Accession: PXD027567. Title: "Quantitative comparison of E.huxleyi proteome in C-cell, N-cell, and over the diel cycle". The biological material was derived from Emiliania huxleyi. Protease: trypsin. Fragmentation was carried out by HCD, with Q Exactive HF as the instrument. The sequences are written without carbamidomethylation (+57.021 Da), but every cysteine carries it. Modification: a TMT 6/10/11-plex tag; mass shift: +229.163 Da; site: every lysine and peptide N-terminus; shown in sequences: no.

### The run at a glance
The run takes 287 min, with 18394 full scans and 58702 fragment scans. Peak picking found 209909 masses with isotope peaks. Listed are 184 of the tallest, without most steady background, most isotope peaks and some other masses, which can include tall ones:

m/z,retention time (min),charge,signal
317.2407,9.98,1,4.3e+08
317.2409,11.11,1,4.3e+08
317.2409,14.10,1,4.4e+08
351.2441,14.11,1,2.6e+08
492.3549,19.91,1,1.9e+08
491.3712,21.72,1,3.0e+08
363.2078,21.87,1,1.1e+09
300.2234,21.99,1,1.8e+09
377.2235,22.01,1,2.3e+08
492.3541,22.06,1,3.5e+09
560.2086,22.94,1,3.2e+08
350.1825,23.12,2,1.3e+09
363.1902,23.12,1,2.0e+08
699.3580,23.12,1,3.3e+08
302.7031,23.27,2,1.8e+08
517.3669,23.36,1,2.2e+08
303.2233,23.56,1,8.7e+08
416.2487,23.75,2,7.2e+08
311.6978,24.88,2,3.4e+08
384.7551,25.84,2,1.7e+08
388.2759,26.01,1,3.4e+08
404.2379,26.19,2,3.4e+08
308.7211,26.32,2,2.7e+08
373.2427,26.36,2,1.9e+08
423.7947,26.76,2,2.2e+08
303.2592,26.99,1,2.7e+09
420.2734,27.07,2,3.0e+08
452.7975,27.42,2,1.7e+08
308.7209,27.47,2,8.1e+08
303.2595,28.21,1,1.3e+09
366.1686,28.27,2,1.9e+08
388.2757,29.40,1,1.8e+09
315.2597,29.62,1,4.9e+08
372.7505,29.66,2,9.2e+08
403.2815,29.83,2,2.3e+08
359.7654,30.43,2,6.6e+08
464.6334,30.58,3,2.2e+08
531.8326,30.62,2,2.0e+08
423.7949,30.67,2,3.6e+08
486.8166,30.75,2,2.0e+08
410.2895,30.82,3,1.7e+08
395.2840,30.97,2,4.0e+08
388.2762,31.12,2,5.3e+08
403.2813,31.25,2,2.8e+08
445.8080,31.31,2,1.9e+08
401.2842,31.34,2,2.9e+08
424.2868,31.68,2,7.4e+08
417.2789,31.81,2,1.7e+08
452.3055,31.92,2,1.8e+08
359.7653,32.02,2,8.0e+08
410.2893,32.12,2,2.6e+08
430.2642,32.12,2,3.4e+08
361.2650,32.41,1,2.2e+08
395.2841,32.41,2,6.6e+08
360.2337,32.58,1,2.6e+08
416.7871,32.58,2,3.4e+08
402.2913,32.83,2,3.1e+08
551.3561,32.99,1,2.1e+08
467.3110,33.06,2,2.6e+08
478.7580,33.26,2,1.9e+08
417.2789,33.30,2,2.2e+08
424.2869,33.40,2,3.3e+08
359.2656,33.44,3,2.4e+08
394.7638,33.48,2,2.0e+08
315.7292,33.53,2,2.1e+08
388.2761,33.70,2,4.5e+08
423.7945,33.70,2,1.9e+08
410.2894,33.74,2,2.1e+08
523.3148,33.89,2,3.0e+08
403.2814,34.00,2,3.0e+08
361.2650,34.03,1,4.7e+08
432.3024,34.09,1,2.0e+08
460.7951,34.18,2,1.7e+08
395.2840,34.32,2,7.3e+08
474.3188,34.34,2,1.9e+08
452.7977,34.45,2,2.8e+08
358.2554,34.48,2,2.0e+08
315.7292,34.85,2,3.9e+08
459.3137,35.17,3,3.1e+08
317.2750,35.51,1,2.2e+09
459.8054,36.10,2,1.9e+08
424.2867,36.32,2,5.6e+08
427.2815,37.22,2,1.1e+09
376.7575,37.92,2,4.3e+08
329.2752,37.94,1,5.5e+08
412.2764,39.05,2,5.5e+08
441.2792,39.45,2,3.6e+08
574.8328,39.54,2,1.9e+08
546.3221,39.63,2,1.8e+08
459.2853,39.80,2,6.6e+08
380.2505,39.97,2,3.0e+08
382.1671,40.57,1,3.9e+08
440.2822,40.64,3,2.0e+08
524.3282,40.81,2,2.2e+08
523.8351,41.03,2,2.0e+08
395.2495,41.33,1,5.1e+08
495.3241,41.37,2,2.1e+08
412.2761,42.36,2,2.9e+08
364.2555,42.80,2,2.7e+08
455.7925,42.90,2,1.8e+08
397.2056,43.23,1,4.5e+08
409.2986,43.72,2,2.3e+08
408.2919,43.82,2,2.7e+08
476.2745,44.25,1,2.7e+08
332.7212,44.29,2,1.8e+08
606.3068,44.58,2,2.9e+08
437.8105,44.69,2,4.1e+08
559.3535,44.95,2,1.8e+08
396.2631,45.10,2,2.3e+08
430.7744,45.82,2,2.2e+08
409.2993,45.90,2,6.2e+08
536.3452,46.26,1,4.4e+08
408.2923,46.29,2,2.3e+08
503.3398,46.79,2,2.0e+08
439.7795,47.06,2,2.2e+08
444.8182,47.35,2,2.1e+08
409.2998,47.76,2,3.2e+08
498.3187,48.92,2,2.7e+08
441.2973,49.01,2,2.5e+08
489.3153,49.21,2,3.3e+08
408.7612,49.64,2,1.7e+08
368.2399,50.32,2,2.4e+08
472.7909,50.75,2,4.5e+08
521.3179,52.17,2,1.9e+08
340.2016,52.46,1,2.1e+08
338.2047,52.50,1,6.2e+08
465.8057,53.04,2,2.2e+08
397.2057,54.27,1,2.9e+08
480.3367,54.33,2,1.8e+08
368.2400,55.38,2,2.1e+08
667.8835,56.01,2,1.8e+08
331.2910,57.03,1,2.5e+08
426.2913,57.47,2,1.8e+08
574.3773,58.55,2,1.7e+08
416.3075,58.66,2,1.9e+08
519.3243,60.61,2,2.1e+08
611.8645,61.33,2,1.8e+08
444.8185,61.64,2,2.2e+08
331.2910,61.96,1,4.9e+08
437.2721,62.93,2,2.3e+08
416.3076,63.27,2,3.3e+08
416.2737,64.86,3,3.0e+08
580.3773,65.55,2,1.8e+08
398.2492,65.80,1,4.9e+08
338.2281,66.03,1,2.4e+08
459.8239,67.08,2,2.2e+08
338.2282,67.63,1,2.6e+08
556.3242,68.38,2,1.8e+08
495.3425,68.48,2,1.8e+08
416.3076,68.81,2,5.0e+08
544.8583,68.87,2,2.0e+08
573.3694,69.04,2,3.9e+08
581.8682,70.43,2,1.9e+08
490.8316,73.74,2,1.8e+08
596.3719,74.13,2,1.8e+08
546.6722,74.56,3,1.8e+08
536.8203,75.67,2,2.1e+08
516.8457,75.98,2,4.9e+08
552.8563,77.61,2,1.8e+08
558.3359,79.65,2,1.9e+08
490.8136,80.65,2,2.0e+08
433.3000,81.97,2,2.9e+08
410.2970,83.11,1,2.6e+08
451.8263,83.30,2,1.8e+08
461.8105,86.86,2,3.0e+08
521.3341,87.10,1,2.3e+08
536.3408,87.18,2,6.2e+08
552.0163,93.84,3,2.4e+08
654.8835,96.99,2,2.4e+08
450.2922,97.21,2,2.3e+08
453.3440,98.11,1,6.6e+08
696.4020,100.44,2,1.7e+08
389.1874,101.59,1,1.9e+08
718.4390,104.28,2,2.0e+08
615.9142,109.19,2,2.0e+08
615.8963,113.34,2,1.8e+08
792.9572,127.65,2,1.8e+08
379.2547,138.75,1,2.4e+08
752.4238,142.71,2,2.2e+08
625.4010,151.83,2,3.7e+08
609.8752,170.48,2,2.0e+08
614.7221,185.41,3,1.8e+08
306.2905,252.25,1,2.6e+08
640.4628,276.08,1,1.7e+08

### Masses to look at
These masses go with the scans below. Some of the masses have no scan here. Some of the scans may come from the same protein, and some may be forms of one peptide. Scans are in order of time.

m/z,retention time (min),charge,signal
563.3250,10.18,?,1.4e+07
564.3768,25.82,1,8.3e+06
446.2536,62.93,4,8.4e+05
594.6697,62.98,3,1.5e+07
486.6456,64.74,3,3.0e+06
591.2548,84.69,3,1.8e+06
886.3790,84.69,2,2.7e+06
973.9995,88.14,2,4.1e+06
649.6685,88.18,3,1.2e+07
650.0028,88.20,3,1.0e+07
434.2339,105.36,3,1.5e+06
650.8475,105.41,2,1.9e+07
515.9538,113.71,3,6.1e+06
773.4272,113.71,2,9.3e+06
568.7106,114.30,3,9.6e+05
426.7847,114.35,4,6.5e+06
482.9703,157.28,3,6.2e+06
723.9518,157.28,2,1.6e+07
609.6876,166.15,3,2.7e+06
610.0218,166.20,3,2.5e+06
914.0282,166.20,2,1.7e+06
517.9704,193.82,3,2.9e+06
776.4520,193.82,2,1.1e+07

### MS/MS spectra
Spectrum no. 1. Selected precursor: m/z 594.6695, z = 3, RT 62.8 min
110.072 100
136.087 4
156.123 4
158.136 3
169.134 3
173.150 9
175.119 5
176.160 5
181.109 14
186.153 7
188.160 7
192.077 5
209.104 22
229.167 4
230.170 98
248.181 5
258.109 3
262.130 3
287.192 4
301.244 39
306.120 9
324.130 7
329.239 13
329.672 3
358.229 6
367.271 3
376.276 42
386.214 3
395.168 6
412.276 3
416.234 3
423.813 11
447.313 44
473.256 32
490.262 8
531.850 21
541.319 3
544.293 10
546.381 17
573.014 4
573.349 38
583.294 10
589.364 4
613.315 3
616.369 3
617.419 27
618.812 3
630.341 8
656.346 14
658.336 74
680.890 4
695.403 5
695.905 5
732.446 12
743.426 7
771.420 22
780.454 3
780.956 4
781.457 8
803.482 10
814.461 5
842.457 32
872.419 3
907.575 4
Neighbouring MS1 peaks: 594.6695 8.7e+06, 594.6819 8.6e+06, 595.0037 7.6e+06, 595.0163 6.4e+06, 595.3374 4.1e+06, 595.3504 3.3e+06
Peptide: GADANLAHADAVAK
Certainty: 99%
Next best: none close
Ion assignments: y1 376.276, y2 447.313, y3 546.381, y4 617.419, y5 732.446, y6 803.482, b1 287.192, b2 358.229, b3 473.256, b4 544.293, b5 658.336, b6 771.420, b7 842.457, b8^2 490.262, b10^2 583.294, b11^2 618.812, a5 630.341, a6 743.426, a7 814.461, internal AH-CO 181.109, internal AH 209.104, internal ADA 258.109, internal HAD 324.130, internal AHAD 395.168, imm(H) 110.072, cleaved tag 230.170

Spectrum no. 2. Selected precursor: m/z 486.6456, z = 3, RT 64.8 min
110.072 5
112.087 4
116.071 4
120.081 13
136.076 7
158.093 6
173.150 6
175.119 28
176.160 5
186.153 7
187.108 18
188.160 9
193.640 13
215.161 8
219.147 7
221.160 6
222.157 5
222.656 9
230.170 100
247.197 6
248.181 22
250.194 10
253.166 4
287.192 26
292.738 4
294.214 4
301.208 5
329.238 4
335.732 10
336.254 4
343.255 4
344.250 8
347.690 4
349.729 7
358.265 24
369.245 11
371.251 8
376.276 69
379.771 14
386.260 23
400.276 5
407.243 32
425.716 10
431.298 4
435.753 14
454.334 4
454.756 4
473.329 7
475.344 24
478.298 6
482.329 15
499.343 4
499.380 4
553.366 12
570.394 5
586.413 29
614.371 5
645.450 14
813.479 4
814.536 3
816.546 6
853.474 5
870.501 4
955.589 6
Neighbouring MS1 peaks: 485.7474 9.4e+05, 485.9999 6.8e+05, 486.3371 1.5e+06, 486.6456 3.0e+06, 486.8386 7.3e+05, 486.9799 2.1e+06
Peptide: RLAQDGLVK
Certainty: 99%
Next best: none close
Ion assignments: y1 376.276, y2 475.344, y4 645.450, b1^2 193.640, b3 570.394, b4^2 349.729, b5 813.479, b5^2 407.243, b6 870.501, b6^2 435.753, y1-H2O 358.265, b2-NH3 482.329, b3-NH3 553.366, b6-NH3 853.474, imm(R-NH3) 112.087, cleaved tag 230.170

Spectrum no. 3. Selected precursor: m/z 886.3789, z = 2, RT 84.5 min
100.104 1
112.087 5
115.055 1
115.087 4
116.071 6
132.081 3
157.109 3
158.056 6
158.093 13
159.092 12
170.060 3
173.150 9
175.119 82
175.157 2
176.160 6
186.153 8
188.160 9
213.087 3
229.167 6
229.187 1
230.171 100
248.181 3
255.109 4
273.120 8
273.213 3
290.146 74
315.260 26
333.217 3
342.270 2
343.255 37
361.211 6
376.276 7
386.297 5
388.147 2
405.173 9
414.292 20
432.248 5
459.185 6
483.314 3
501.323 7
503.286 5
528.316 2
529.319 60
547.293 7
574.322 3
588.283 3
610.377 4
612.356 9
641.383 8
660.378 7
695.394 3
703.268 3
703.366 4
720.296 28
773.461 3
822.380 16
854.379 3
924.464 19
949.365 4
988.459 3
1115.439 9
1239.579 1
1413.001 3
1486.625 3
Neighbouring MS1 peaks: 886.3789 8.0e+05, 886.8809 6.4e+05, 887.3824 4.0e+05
Peptide: LADM[Oxidation]M[Oxidation]GGDWEDDR
Certainty: 99%
Next best: none close
Ion assignments: y1 175.119, y2 290.146, y3 405.173, y5 720.296, y8 949.365, b1 343.255, b2 414.292, b3 529.319, y1-H2O 157.109, y1-NH3 158.093, y2-NH3 273.120, y3-NH3 388.147, y5-NH3 703.268, b4-CH4SO 612.356, b8-CH4SO 988.459, a1 315.260, a2 386.297, a3 501.323, precursor-CH4SO^2 854.379, imm(R-NH3) 112.087, imm(W) 159.092, cleaved tag 230.171

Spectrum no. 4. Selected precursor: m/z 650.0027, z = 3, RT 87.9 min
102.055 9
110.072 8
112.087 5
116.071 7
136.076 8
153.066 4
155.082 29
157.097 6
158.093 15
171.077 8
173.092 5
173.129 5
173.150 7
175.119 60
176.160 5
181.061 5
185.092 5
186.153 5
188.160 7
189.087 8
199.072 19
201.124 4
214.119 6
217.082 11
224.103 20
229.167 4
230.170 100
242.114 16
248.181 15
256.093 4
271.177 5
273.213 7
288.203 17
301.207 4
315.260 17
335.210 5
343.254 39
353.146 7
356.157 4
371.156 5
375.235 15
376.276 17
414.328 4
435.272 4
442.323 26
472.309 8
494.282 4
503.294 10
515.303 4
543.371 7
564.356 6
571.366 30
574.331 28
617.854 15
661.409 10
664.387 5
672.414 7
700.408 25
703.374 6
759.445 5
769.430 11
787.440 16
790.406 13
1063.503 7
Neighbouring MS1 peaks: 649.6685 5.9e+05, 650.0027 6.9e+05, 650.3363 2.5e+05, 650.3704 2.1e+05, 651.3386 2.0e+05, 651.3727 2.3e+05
Peptide: IVEESPGSESEAQSLR with an M+1 precursor
Certainty: 99%
Next best: none close
Ion assignments: y1 175.119, y2 288.203, y3 375.235, y4 503.294, y5 574.331, y6 703.374, y7 790.406, y10 1063.503, b1 343.254, b2 442.323, b3 571.366, b4 700.408, b5 787.440, y1-NH3 158.093, y2-NH3 271.177, b5-H2O 769.430, a1 315.260, a2 414.328, a3 543.371, a4 672.414, a5 759.445, internal PG 155.082, internal SP-CO 157.097, internal SL-CO 173.129, internal SP 185.092, internal ES-CO 189.087, internal ES-H2O 199.072, internal SL 201.124, internal ES 217.082, internal SPG-H2O 224.103, internal SPG 242.114, internal ESPG 371.156, imm(E) 102.055, imm(R-NH3) 112.087, cleaved tag 230.170

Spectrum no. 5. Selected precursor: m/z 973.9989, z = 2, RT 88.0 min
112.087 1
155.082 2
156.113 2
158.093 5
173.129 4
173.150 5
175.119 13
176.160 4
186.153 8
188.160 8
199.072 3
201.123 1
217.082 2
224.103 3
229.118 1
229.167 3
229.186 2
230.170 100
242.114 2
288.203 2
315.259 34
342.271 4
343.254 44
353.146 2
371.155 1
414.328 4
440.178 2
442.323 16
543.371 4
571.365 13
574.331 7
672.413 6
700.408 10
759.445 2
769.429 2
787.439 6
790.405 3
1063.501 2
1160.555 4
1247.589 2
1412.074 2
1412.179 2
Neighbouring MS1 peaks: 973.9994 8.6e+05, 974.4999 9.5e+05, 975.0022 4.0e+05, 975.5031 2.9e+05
Peptide: IVEESPGSESEAQSLR
Certainty: 99%
Next best: none close
Ion assignments: y1 175.119, y2 288.203, y5 574.331, y7 790.405, y10 1063.501, y11 1160.555, y12 1247.589, b1 343.254, b2 442.323, b3 571.365, b4 700.408, b5 787.439, y1-NH3 158.093, b5-H2O 769.429, a1 315.259, a2 414.328, a3 543.371, a4 672.413, a5 759.445, internal PG 155.082, internal SL-CO 173.129, internal ES-H2O 199.072, internal SL 201.123, internal ES 217.082, internal SPG-H2O 224.103, internal VE 229.118, internal SPG 242.114, internal ESPG 371.155, imm(R-NH3) 112.087, cleaved tag 230.170

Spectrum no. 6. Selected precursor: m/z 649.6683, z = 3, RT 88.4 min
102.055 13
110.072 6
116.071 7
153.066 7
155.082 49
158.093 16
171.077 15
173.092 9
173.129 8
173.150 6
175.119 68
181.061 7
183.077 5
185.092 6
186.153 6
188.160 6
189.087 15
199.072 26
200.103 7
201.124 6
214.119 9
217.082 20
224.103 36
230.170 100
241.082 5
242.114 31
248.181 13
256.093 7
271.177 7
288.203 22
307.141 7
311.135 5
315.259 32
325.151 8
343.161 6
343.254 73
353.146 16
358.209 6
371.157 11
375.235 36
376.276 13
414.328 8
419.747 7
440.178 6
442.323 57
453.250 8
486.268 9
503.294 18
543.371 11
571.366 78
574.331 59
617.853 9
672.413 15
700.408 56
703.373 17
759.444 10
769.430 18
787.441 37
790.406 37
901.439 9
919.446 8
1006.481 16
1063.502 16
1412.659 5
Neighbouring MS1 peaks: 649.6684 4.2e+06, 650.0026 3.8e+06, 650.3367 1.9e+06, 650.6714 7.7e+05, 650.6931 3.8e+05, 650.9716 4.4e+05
The same neutral mass as scan 5, in a different charge state and at about the same time. Shared peaks include scan 5's b3, b4, b5, y1, y2, y5, y7 and y10.
Peptide: IVEESPGSESEAQSLR
Certainty: 99%
Next best: none close
Ion assignments: y1 175.119, y2 288.203, y3 375.235, y4 503.294, y5 574.331, y6 703.373, y7 790.406, y8 919.446, y9 1006.481, y10 1063.502, b1 343.254, b2 442.323, b3 571.366, b4 700.408, b5 787.441, y1-NH3 158.093, y2-NH3 271.177, y3-NH3 358.209, y4-NH3 486.268, y8-H2O 901.439, b5-H2O 769.430, a1 315.259, a2 414.328, a3 543.371, a4 672.413, a5 759.444, internal PG 155.082, internal SL-CO 173.129, internal SP 185.092, internal ES-CO 189.087, internal ES-H2O 199.072, internal AQ 200.103, internal SL 201.124, internal ES 217.082, internal SPG-H2O 224.103, internal SPG 242.114, internal ESPG 371.157, imm(E) 102.055, cleaved tag 230.170

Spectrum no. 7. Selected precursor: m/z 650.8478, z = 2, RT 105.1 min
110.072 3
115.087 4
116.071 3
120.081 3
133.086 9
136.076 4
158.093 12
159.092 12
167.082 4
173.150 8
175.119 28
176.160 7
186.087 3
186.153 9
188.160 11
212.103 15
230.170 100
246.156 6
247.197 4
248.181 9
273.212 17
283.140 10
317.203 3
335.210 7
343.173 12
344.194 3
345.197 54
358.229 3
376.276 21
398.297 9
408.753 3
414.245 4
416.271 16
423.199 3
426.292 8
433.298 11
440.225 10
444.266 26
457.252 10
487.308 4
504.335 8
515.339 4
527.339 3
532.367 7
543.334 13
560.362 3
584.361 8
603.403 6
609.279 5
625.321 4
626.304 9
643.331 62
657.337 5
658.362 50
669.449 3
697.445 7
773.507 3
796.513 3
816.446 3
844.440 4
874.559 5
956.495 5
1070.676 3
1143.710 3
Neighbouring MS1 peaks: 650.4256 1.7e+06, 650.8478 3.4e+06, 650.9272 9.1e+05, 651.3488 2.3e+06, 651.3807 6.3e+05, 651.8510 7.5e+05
Peptide: DVVDWPNAR
Certainty: 99%
Next best: none close
Ion assignments: y1 175.119, y2 246.156, y4 457.252, y5 643.331, y8 956.495, b1 345.197, b2 444.266, b3 543.334, b4 658.362, b5 844.440, y1-NH3 158.093, y3-NH3 343.173, y4-NH3 440.225, y5-NH3 626.304, a1 317.203, a2 416.271, a3 515.339, a5 816.446, internal NA 186.087, internal PN 212.103, internal PNA 283.140, imm(W) 159.092, cleaved tag 230.170

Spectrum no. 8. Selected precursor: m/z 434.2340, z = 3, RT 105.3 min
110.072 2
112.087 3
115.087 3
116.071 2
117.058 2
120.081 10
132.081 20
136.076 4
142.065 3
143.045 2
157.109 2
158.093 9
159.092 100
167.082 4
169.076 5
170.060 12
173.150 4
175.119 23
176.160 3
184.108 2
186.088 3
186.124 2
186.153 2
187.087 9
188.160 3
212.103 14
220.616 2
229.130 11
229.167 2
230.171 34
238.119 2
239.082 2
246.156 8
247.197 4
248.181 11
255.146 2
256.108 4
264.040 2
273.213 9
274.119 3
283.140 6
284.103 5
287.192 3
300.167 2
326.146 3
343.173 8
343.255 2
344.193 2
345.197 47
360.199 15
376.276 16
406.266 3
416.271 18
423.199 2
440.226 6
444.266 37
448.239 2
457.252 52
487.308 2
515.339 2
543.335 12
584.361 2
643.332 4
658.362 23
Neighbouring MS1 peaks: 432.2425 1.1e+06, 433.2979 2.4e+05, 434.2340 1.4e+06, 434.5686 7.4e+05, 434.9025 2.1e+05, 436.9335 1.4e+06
The same neutral mass as scan 7, at another charge and at about the same time. Shared peaks include that scan's b1, b2, b3, b4, y1, y2, y4 and y5.
Peptide: DVVDWPNAR
Certainty: 99%
Next best: none close
Ion assignments: y1 175.119, y2 246.156, y3 360.199, y4 457.252, y4^2 229.130, y5 643.332, b1 345.197, b2 444.266, b3 543.335, b4 658.362, y1-H2O 157.109, y1-NH3 158.093, y3-NH3 343.173, y4-NH3 440.226, y4-NH3^2 220.616, a2 416.271, a3 515.339, internal PN-CO 184.108, internal NA 186.088, internal PN 212.103, internal PNA 283.140, imm(R-NH3) 112.087, imm(W) 159.092, cleaved tag 230.171

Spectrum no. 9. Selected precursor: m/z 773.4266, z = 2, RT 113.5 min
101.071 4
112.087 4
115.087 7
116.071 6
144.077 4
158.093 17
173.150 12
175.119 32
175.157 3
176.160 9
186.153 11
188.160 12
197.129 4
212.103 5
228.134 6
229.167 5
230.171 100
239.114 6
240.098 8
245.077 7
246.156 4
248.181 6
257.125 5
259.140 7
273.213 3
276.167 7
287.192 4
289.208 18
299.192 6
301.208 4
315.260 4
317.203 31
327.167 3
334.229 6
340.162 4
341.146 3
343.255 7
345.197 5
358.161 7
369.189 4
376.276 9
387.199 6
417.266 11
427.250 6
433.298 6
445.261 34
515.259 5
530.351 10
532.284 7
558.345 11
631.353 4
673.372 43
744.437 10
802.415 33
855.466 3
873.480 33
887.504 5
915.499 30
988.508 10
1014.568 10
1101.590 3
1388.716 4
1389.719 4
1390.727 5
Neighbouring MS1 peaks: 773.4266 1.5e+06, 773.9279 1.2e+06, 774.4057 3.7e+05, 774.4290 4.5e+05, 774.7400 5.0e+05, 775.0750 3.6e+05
Peptide: SQIDELVQQTR
Certainty: 99%
Next best: none close
Ion assignments: y1 175.119, y2 276.167, y4 532.284, y5 631.353, y6 744.437, y7 873.480, y8 988.508, y9 1101.590, b1 317.203, b2 445.261, b3 558.345, b4 673.372, b5 802.415, b6 915.499, b7 1014.568, y1-NH3 158.093, y2-NH3 259.140, y3-NH3 387.199, y4-NH3 515.259, y7-H2O 855.466, b2-H2O 427.250, a1 289.208, a2 417.266, a3 530.351, a6 887.504, internal VQ 228.134, internal DE 245.077, internal QQ 257.125, internal IDE 358.161, imm(Q) 101.071, imm(R-NH3) 112.087, cleaved tag 230.171

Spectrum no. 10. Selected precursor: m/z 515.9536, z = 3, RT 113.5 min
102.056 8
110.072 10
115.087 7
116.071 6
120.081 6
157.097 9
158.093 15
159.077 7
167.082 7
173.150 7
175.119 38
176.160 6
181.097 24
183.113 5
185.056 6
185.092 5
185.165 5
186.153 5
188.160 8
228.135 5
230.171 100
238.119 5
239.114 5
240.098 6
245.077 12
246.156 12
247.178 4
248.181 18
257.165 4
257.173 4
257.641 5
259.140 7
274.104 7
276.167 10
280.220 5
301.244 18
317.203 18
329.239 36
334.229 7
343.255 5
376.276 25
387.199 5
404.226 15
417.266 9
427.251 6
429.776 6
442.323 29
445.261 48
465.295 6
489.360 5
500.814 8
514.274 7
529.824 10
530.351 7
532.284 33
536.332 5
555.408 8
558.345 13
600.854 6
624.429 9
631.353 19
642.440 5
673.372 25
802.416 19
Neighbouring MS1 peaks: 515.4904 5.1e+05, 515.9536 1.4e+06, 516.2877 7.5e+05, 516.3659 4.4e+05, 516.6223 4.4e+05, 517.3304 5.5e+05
The same neutral mass as scan 9, at another charge and at about the same time. The peaks in common include that scan's b2, b3, b4, b5, y1, y2, y4 and y5.
Peptide: SQIDELVQQTR
Certainty: 99%
Next best: none close
Ion assignments: y1 175.119, y2 276.167, y3 404.226, y4 532.284, y5 631.353, b1 317.203, b2 445.261, b3 558.345, b4 673.372, b5 802.416, y1-NH3 158.093, y2-NH3 259.140, y3-NH3 387.199, y4-H2O 514.274, y4-H2O^2 257.641, b2-H2O 427.251, a2 417.266, a3 530.351, imm(E) 102.056, cleaved tag 230.171

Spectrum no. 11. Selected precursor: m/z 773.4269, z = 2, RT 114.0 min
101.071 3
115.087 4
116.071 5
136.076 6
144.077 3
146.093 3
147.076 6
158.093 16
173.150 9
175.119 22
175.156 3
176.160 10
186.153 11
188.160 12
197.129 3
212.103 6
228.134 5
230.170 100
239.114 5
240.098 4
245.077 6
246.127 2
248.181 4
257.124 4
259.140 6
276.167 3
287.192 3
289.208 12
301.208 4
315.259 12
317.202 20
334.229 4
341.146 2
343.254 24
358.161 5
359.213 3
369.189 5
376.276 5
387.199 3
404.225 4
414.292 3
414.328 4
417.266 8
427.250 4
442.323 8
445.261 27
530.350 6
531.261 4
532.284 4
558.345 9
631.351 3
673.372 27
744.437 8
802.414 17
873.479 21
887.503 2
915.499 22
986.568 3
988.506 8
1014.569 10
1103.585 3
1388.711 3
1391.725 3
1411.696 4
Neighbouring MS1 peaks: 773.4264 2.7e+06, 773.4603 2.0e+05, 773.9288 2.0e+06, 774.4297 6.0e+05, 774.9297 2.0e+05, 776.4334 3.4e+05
Same neutral mass as scan 10, at another charge. The peaks in common include that scan's b3, b4, b5, y1, y2, y3, y4 and y5.
Peptide: SQIDELVQQTR
Certainty: 99%
Next best: none close
Ion assignments: y1 175.119, y2 276.167, y3 404.225, y4 532.284, y5 631.351, y6 744.437, y7 873.479, y8 988.506, b1 317.202, b2 445.261, b3 558.345, b4 673.372, b5 802.414, b6 915.499, b7 1014.569, y1-NH3 158.093, y2-NH3 259.140, y3-NH3 387.199, b2-H2O 427.250, a1 289.208, a2 417.266, a3 530.350, a6 887.503, a7 986.568, internal VQ 228.134, internal DE 245.077, internal QQ 257.124, internal IDE 358.161, imm(Q) 101.071, cleaved tag 230.170

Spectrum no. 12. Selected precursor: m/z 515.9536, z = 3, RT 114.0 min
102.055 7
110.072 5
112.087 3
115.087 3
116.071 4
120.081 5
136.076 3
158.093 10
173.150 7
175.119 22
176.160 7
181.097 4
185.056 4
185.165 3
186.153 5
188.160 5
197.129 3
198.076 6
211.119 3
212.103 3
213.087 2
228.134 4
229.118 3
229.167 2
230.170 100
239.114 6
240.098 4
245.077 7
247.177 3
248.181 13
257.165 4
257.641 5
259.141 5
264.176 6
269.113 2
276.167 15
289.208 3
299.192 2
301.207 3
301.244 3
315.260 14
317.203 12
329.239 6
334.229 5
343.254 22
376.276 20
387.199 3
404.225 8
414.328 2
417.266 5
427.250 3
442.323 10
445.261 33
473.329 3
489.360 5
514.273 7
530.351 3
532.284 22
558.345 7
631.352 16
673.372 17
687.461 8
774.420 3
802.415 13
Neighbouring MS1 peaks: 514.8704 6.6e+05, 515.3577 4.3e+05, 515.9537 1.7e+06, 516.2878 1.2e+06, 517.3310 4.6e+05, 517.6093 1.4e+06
The same precursor as scan 10. Recurring here: that scan's b3, b4, b5, y1, y2, y3, y4 and y5.
Peptide: SQIDELVQQTR
Certainty: 99%
Next best: none close
Ion assignments: y1 175.119, y2 276.167, y3 404.225, y4 532.284, y5 631.352, b1 317.203, b2 445.261, b3 558.345, b4 673.372, b5 802.415, y1-NH3 158.093, y2-NH3 259.141, y3-NH3 387.199, y4-H2O 514.273, y4-H2O^2 257.641, b2-H2O 427.250, a1 289.208, a2 417.266, a3 530.351, a5 774.420, imm(E) 102.055, imm(R-NH3) 112.087, cleaved tag 230.170

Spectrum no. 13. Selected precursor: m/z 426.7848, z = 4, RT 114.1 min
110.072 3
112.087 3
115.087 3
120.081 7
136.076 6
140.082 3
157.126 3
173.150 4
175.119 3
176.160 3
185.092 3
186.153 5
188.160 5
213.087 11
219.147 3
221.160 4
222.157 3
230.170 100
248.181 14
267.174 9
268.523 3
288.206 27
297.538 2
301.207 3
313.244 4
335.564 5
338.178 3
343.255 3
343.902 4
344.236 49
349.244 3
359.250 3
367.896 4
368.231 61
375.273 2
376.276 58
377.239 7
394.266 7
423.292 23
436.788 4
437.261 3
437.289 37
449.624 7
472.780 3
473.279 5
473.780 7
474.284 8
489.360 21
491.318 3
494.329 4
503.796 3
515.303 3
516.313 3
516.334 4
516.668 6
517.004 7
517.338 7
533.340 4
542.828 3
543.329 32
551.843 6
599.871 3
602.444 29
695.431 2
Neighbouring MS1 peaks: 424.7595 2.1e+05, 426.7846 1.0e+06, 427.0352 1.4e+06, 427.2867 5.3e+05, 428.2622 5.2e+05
Peptide: FRKPDLLK
Certainty: 99%
Next best: none close
Ion assignments: y1 376.276, y2 489.360, y3 602.444, b1 377.239, b2 533.340, b2^2 267.174, b3^3 297.538, b4^2 494.329, b5^2 551.843, b5^3 368.231, y1-NH3 359.250, b2-NH3 516.313, b3-NH3^2 437.289, b5-NH3^2 543.329, b6-NH3^2 599.871, a1 349.244, internal PD-CO 185.092, internal PD 213.087, imm(R-NH3) 112.087, imm(F) 120.081, cleaved tag 230.170

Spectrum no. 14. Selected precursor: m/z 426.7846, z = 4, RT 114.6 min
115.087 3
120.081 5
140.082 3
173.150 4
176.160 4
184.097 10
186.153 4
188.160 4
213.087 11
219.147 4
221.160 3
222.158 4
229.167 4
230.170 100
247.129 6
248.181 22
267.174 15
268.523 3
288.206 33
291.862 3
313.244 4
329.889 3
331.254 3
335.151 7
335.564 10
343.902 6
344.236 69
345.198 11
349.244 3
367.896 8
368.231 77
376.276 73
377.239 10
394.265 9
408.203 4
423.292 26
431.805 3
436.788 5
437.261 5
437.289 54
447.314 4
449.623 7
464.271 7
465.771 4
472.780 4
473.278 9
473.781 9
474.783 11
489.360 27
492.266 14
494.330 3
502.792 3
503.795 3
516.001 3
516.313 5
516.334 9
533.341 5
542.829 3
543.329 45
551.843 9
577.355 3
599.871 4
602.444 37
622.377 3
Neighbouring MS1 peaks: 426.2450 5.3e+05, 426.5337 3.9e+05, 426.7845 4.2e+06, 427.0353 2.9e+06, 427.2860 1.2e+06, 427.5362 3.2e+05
Same precursor as scan 13. The peaks in common include scan 13's b2, b2^2, b4^2, b5^2, b5^3, y1, y2 and y3.
Peptide: FRKPDLLK
Certainty: 99%
Next best: none close
Ion assignments: y1 376.276, y2 489.360, y3 602.444, b1 377.239, b2 533.341, b2^2 267.174, b4^2 494.330, b4^3 329.889, b5^2 551.843, b5^3 368.231, b2-NH3 516.313, b3-NH3^2 437.289, b5-NH3^2 543.329, b6-NH3^2 599.871, a1 349.244, internal PD 213.087, imm(F) 120.081, cleaved tag 230.170

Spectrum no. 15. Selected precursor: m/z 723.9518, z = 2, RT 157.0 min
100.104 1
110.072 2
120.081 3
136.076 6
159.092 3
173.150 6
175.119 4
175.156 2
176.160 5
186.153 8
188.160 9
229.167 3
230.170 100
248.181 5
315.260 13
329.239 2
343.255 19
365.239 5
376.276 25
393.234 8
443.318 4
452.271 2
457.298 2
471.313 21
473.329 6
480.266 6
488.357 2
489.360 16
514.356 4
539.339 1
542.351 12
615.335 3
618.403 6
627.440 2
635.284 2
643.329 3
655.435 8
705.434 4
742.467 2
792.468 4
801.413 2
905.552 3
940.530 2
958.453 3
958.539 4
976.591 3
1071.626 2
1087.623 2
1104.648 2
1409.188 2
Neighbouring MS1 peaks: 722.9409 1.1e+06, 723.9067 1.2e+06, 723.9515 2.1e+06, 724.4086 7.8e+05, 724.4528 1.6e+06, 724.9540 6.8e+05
Peptide: LQALSSELK
Certainty: 99%
Next best: none close
Ion assignments: y1 376.276, y2 489.360, y3 618.403, y4 705.434, y5 792.468, y6 905.552, y7 976.591, y8 1104.648, b1 343.255, b2 471.313, b3 542.351, b4 655.435, b5 742.467, b7 958.539, b8 1071.626, y8-NH3 1087.623, b7-H2O 940.530, a1 315.260, a2 443.318, a3 514.356, a4 627.440, cleaved tag 230.170

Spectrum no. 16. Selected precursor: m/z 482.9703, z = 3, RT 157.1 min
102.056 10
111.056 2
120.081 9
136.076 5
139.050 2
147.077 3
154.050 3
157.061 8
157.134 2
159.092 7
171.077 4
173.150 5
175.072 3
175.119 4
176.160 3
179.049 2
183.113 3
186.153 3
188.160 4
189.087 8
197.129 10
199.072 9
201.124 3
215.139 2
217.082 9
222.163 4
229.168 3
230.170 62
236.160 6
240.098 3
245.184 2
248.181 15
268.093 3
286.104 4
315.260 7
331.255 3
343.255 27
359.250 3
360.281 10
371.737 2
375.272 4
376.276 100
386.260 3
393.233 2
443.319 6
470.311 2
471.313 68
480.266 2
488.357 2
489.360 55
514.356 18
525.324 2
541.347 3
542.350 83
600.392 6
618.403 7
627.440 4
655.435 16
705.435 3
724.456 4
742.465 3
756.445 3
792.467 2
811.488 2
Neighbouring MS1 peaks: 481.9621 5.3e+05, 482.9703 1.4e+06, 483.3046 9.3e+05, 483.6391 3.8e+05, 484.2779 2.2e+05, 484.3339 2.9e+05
Same neutral mass as scan 15, in a different charge state and at about the same time. The peaks in common include that scan's b3, b4, b5, y1, y2, y3, y4 and y5.
Peptide: LQALSSELK
Certainty: 99%
Next best: none close
Ion assignments: y1 376.276, y2 489.360, y2^2 245.184, y3 618.403, y4 705.435, y5 792.467, b1 343.255, b2 471.313, b3 542.350, b4 655.435, b5 742.465, y1-NH3 359.250, y3-H2O 600.392, b3-NH3 525.324, b5-H2O 724.456, b6-H2O 811.488, a1 315.260, a2 443.319, a3 514.356, a4 627.440, internal SS-CO 147.077, internal SS-H2O 157.061, internal SS 175.072, internal LS-H2O 183.113, internal SE-CO 189.087, internal SE-H2O 199.072, internal LS 201.124, internal SE 217.082, imm(E) 102.056, cleaved tag 230.170

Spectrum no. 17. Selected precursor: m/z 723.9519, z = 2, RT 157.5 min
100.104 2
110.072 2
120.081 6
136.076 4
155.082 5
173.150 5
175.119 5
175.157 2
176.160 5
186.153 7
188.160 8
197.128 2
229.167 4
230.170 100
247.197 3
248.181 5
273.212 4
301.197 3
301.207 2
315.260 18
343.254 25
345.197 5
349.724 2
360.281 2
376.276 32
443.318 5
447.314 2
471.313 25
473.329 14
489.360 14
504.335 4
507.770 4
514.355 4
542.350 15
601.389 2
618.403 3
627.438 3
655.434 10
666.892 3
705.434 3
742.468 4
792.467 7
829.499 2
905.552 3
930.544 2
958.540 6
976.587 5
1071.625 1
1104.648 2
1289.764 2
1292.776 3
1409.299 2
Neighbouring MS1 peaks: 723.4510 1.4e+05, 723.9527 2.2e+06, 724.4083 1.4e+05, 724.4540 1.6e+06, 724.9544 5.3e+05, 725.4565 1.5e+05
Same neutral mass as scan 16, at another charge and at about the same time. Recurring here: that scan's b3, b4, b5, y1, y2, y3, y4 and y5.
Peptide: LQALSSELK
Certainty: 99%
Next best: none close
Ion assignments: y1 376.276, y2 489.360, y3 618.403, y4 705.434, y5 792.467, y6 905.552, y7 976.587, y8 1104.648, b1 343.254, b2 471.313, b3 542.350, b4 655.434, b5 742.468, b6 829.499, b7 958.540, b8 1071.625, a1 315.260, a2 443.318, a3 514.355, a4 627.438, a7 930.544, cleaved tag 230.170

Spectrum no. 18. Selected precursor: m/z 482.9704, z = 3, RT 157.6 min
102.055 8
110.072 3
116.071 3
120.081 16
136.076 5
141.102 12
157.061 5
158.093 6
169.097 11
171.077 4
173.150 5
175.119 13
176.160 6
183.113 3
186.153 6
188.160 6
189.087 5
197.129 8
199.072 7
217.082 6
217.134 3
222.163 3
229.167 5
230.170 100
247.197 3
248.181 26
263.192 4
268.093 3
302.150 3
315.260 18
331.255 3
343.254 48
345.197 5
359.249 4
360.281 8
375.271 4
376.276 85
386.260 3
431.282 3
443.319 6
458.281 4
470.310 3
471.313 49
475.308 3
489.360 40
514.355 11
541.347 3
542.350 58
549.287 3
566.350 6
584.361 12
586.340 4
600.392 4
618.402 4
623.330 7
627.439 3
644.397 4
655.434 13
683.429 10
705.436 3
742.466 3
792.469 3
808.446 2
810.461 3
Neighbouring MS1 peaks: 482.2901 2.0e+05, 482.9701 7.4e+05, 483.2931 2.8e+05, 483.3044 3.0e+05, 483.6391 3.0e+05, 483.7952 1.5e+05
Same neutral mass as scan 17, in a different charge state and at about the same time. Recurring here: that scan's b3, b4, b5, y1, y2, y3, y4 and y5.
Peptide: LQALSSELK
Certainty: 99%
Next best: none close
Ion assignments: y1 376.276, y2 489.360, y3 618.402, y4 705.436, y5 792.469, b1 343.254, b2 471.313, b3 542.350, b4 655.434, b5 742.466, y1-NH3 359.249, y3-H2O 600.392, a1 315.260, a2 443.319, a3 514.355, a4 627.439, internal SE-CO 189.087, internal SE-H2O 199.072, internal SE 217.082, imm(E) 102.055, cleaved tag 230.170

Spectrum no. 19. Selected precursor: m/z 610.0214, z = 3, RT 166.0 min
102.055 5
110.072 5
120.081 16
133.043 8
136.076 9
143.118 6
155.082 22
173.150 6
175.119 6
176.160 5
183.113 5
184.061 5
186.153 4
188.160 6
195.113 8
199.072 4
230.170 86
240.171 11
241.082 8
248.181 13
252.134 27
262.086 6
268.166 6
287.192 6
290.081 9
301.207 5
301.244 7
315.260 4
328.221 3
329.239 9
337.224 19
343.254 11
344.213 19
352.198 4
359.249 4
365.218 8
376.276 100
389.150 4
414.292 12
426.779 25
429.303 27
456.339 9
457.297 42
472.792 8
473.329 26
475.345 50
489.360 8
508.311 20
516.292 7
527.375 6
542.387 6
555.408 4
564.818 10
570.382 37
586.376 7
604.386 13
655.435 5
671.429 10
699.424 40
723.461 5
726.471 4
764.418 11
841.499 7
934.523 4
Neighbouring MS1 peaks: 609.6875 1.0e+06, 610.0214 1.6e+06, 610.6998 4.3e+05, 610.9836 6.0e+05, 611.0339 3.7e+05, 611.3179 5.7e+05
Peptide: GGILEPPGICEVK with an M+1 precursor
Certainty: 99%
Next best: none close
Ion assignments: y1 376.276, y2 475.345, y3 604.386, y4 764.418, y6 934.523, y7^2 516.292, y8^2 564.818, b1 287.192, b2 344.213, b3 457.297, b4 570.382, b5 699.424, y1-NH3 359.249, y3-H2O 586.376, a3 429.303, a4 542.387, a5 671.429, internal PG 155.082, internal PP 195.113, internal PPG 252.134, internal CE-CO 262.086, internal PGI 268.166, internal CE 290.081, internal PPGI 365.218, internal CEV 389.150, imm(E) 102.055, imm(C(cam)) 133.043, cleaved tag 230.170

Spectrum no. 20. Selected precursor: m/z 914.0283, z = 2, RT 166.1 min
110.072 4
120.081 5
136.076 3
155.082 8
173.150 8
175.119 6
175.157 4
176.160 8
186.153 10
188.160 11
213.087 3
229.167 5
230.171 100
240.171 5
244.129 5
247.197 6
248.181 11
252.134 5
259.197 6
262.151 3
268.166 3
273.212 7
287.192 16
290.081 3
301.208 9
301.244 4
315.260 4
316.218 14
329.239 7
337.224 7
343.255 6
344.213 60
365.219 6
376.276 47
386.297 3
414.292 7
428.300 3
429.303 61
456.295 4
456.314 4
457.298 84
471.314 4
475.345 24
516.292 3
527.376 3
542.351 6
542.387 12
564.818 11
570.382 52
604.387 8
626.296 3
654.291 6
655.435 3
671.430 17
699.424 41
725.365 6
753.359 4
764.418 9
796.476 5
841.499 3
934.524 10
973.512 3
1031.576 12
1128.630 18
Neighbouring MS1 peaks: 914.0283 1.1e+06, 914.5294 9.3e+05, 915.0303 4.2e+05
Peptide: GGILEPPGICEVK
Certainty: 99%
Next best: none close
Ion assignments: y1 376.276, y2 475.345, y3 604.387, y4 764.418, y6 934.524, y7 1031.576, y7^2 516.292, y8 1128.630, y8^2 564.818, b1 287.192, b2 344.213, b3 457.298, b4 570.382, b5 699.424, b6 796.476, a1 259.197, a2 316.218, a3 429.303, a4 542.387, a5 671.430, internal PG 155.082, internal PPG 252.134, internal PGI 268.166, internal CE 290.081, internal PPGI 365.219, internal PPGICE 654.291, cleaved tag 230.171

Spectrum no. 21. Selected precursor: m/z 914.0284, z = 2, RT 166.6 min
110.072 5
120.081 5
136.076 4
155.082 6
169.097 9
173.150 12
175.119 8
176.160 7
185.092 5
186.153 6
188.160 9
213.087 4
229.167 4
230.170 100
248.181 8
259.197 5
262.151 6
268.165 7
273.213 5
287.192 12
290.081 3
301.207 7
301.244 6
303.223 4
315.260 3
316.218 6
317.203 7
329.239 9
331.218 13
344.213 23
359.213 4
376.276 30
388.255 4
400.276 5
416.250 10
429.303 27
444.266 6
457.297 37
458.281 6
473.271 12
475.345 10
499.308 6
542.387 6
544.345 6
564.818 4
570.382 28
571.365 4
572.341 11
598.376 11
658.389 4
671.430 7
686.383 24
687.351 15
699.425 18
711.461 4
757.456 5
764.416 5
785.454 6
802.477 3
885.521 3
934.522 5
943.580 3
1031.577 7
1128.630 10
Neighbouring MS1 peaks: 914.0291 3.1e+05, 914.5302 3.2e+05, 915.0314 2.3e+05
Same precursor as scan 20. Shared peaks include that scan's b5, y1, y2, y4, y6, y7, y8 and y8^2.
Peptide: GGILEPPGICEVK
Certainty: 99%
Next best: none close
Ion assignments: y1 376.276, y2 475.345, y4 764.416, y6 934.522, y7 1031.577, y8 1128.630, y8^2 564.818, b1 287.192, b2 344.213, b3 457.297, b4 570.382, b5 699.425, a1 259.197, a2 316.218, a3 429.303, a4 542.387, a5 671.430, internal PGI 268.165, cleaved tag 230.170

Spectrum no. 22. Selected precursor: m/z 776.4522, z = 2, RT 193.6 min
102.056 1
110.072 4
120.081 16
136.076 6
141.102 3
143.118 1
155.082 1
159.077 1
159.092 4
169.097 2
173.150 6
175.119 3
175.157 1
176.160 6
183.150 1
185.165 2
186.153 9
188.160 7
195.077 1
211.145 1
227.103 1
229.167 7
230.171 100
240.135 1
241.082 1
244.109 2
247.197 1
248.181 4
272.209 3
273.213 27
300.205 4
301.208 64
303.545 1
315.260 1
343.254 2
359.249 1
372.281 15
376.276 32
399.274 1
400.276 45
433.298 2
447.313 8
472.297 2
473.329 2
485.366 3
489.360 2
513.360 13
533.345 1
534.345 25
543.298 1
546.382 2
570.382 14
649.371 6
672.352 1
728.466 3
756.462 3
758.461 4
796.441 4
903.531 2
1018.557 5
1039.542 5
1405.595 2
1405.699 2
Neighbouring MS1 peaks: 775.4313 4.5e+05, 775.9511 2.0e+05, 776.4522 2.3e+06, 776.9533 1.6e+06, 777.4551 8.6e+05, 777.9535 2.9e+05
Peptide: AVLGWFDSAK
Certainty: 99%
Next best: none close
Ion assignments: y1 376.276, y2 447.313, y3 534.345, y4 649.371, y5 796.441, y7 1039.542, b1 301.208, b2 400.276, b3 513.360, b4 570.382, b5 756.462, b6 903.531, b7 1018.557, y1-NH3 359.249, a1 273.213, a2 372.281, a3 485.366, a5 728.466, internal SA 159.077, internal GW 244.109, imm(F) 120.081, imm(W) 159.092, cleaved tag 230.171

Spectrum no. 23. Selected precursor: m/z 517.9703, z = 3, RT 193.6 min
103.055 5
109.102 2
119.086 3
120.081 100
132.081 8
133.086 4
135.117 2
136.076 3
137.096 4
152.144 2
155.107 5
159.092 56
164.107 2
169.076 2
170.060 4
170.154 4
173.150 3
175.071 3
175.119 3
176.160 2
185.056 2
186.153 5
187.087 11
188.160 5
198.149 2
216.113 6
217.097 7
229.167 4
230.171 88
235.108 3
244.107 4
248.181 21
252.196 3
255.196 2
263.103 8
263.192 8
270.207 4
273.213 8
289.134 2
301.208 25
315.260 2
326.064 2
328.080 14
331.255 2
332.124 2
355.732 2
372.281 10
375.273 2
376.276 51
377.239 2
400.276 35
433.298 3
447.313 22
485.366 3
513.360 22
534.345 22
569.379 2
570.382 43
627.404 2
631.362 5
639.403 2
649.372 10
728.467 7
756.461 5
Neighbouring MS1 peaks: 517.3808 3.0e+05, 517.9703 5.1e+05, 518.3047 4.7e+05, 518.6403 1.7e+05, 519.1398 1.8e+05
Same neutral mass as scan 22, at another charge and at about the same time. Shared peaks include scan 22's b2, b3, b4, b5, y1, y2, y3 and y4.
Peptide: AVLGWFDSAK
Certainty: 99%
Next best: none close
Ion assignments: y1 376.276, y2 447.313, y3 534.345, y4 649.372, b1 301.208, b2 400.276, b3 513.360, b4 570.382, b5 756.461, y4-H2O 631.362, a1 273.213, a2 372.281, a3 485.366, a5 728.467, internal GW-CO 216.113, internal FD-CO 235.108, internal GW 244.107, internal FD 263.103, imm(F) 120.081, imm(W) 159.092, cleaved tag 230.171

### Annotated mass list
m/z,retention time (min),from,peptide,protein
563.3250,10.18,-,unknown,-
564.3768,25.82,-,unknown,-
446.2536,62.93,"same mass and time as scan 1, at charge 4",GADANLAHADAVAK,ACC-2
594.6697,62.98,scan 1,GADANLAHADAVAK,ACC-2
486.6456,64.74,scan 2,RLAQDGLVK,ACC-2
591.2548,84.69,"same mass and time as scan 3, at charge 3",LADM[Oxidation]M[Oxidation]GGDWEDDR,ACC-2
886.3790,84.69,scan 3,LADM[Oxidation]M[Oxidation]GGDWEDDR,ACC-2
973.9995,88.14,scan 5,IVEESPGSESEAQSLR,ACC-2
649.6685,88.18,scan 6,IVEESPGSESEAQSLR,ACC-2
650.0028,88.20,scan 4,IVEESPGSESEAQSLR with an M+1 precursor,ACC-2
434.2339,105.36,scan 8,DVVDWPNAR,ACC-2
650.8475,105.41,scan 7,DVVDWPNAR,ACC-2
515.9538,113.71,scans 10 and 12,SQIDELVQQTR,ACC-2
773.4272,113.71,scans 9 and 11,SQIDELVQQTR,ACC-2
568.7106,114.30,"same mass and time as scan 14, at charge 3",FRKPDLLK,ACC-2
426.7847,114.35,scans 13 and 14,FRKPDLLK,ACC-2
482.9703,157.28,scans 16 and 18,LQALSSELK,ACC-2
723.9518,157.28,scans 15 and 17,LQALSSELK,ACC-2
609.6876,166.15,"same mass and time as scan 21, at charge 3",GGILEPPGICEVK,ACC-2
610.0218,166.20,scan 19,GGILEPPGICEVK with an M+1 precursor,ACC-2
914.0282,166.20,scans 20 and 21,GGILEPPGICEVK,ACC-2
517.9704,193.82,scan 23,AVLGWFDSAK,ACC-2
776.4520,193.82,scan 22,AVLGWFDSAK,ACC-2

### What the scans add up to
- Scans 1, 2, 3, 4, 5, 6, 7, 8, 9, 10, 11, 12, 13, 14, 15, 16, 17, 18, 19, 20, 21, 22 and 23: 10 peptides of Acetyl-CoA carboxylase (ACC-2, R1DJU8). These scans cover residues 1380-1400, 1409-1433, 1472-1480, 1490-1498 and 1502-1549 of its 1576 residues.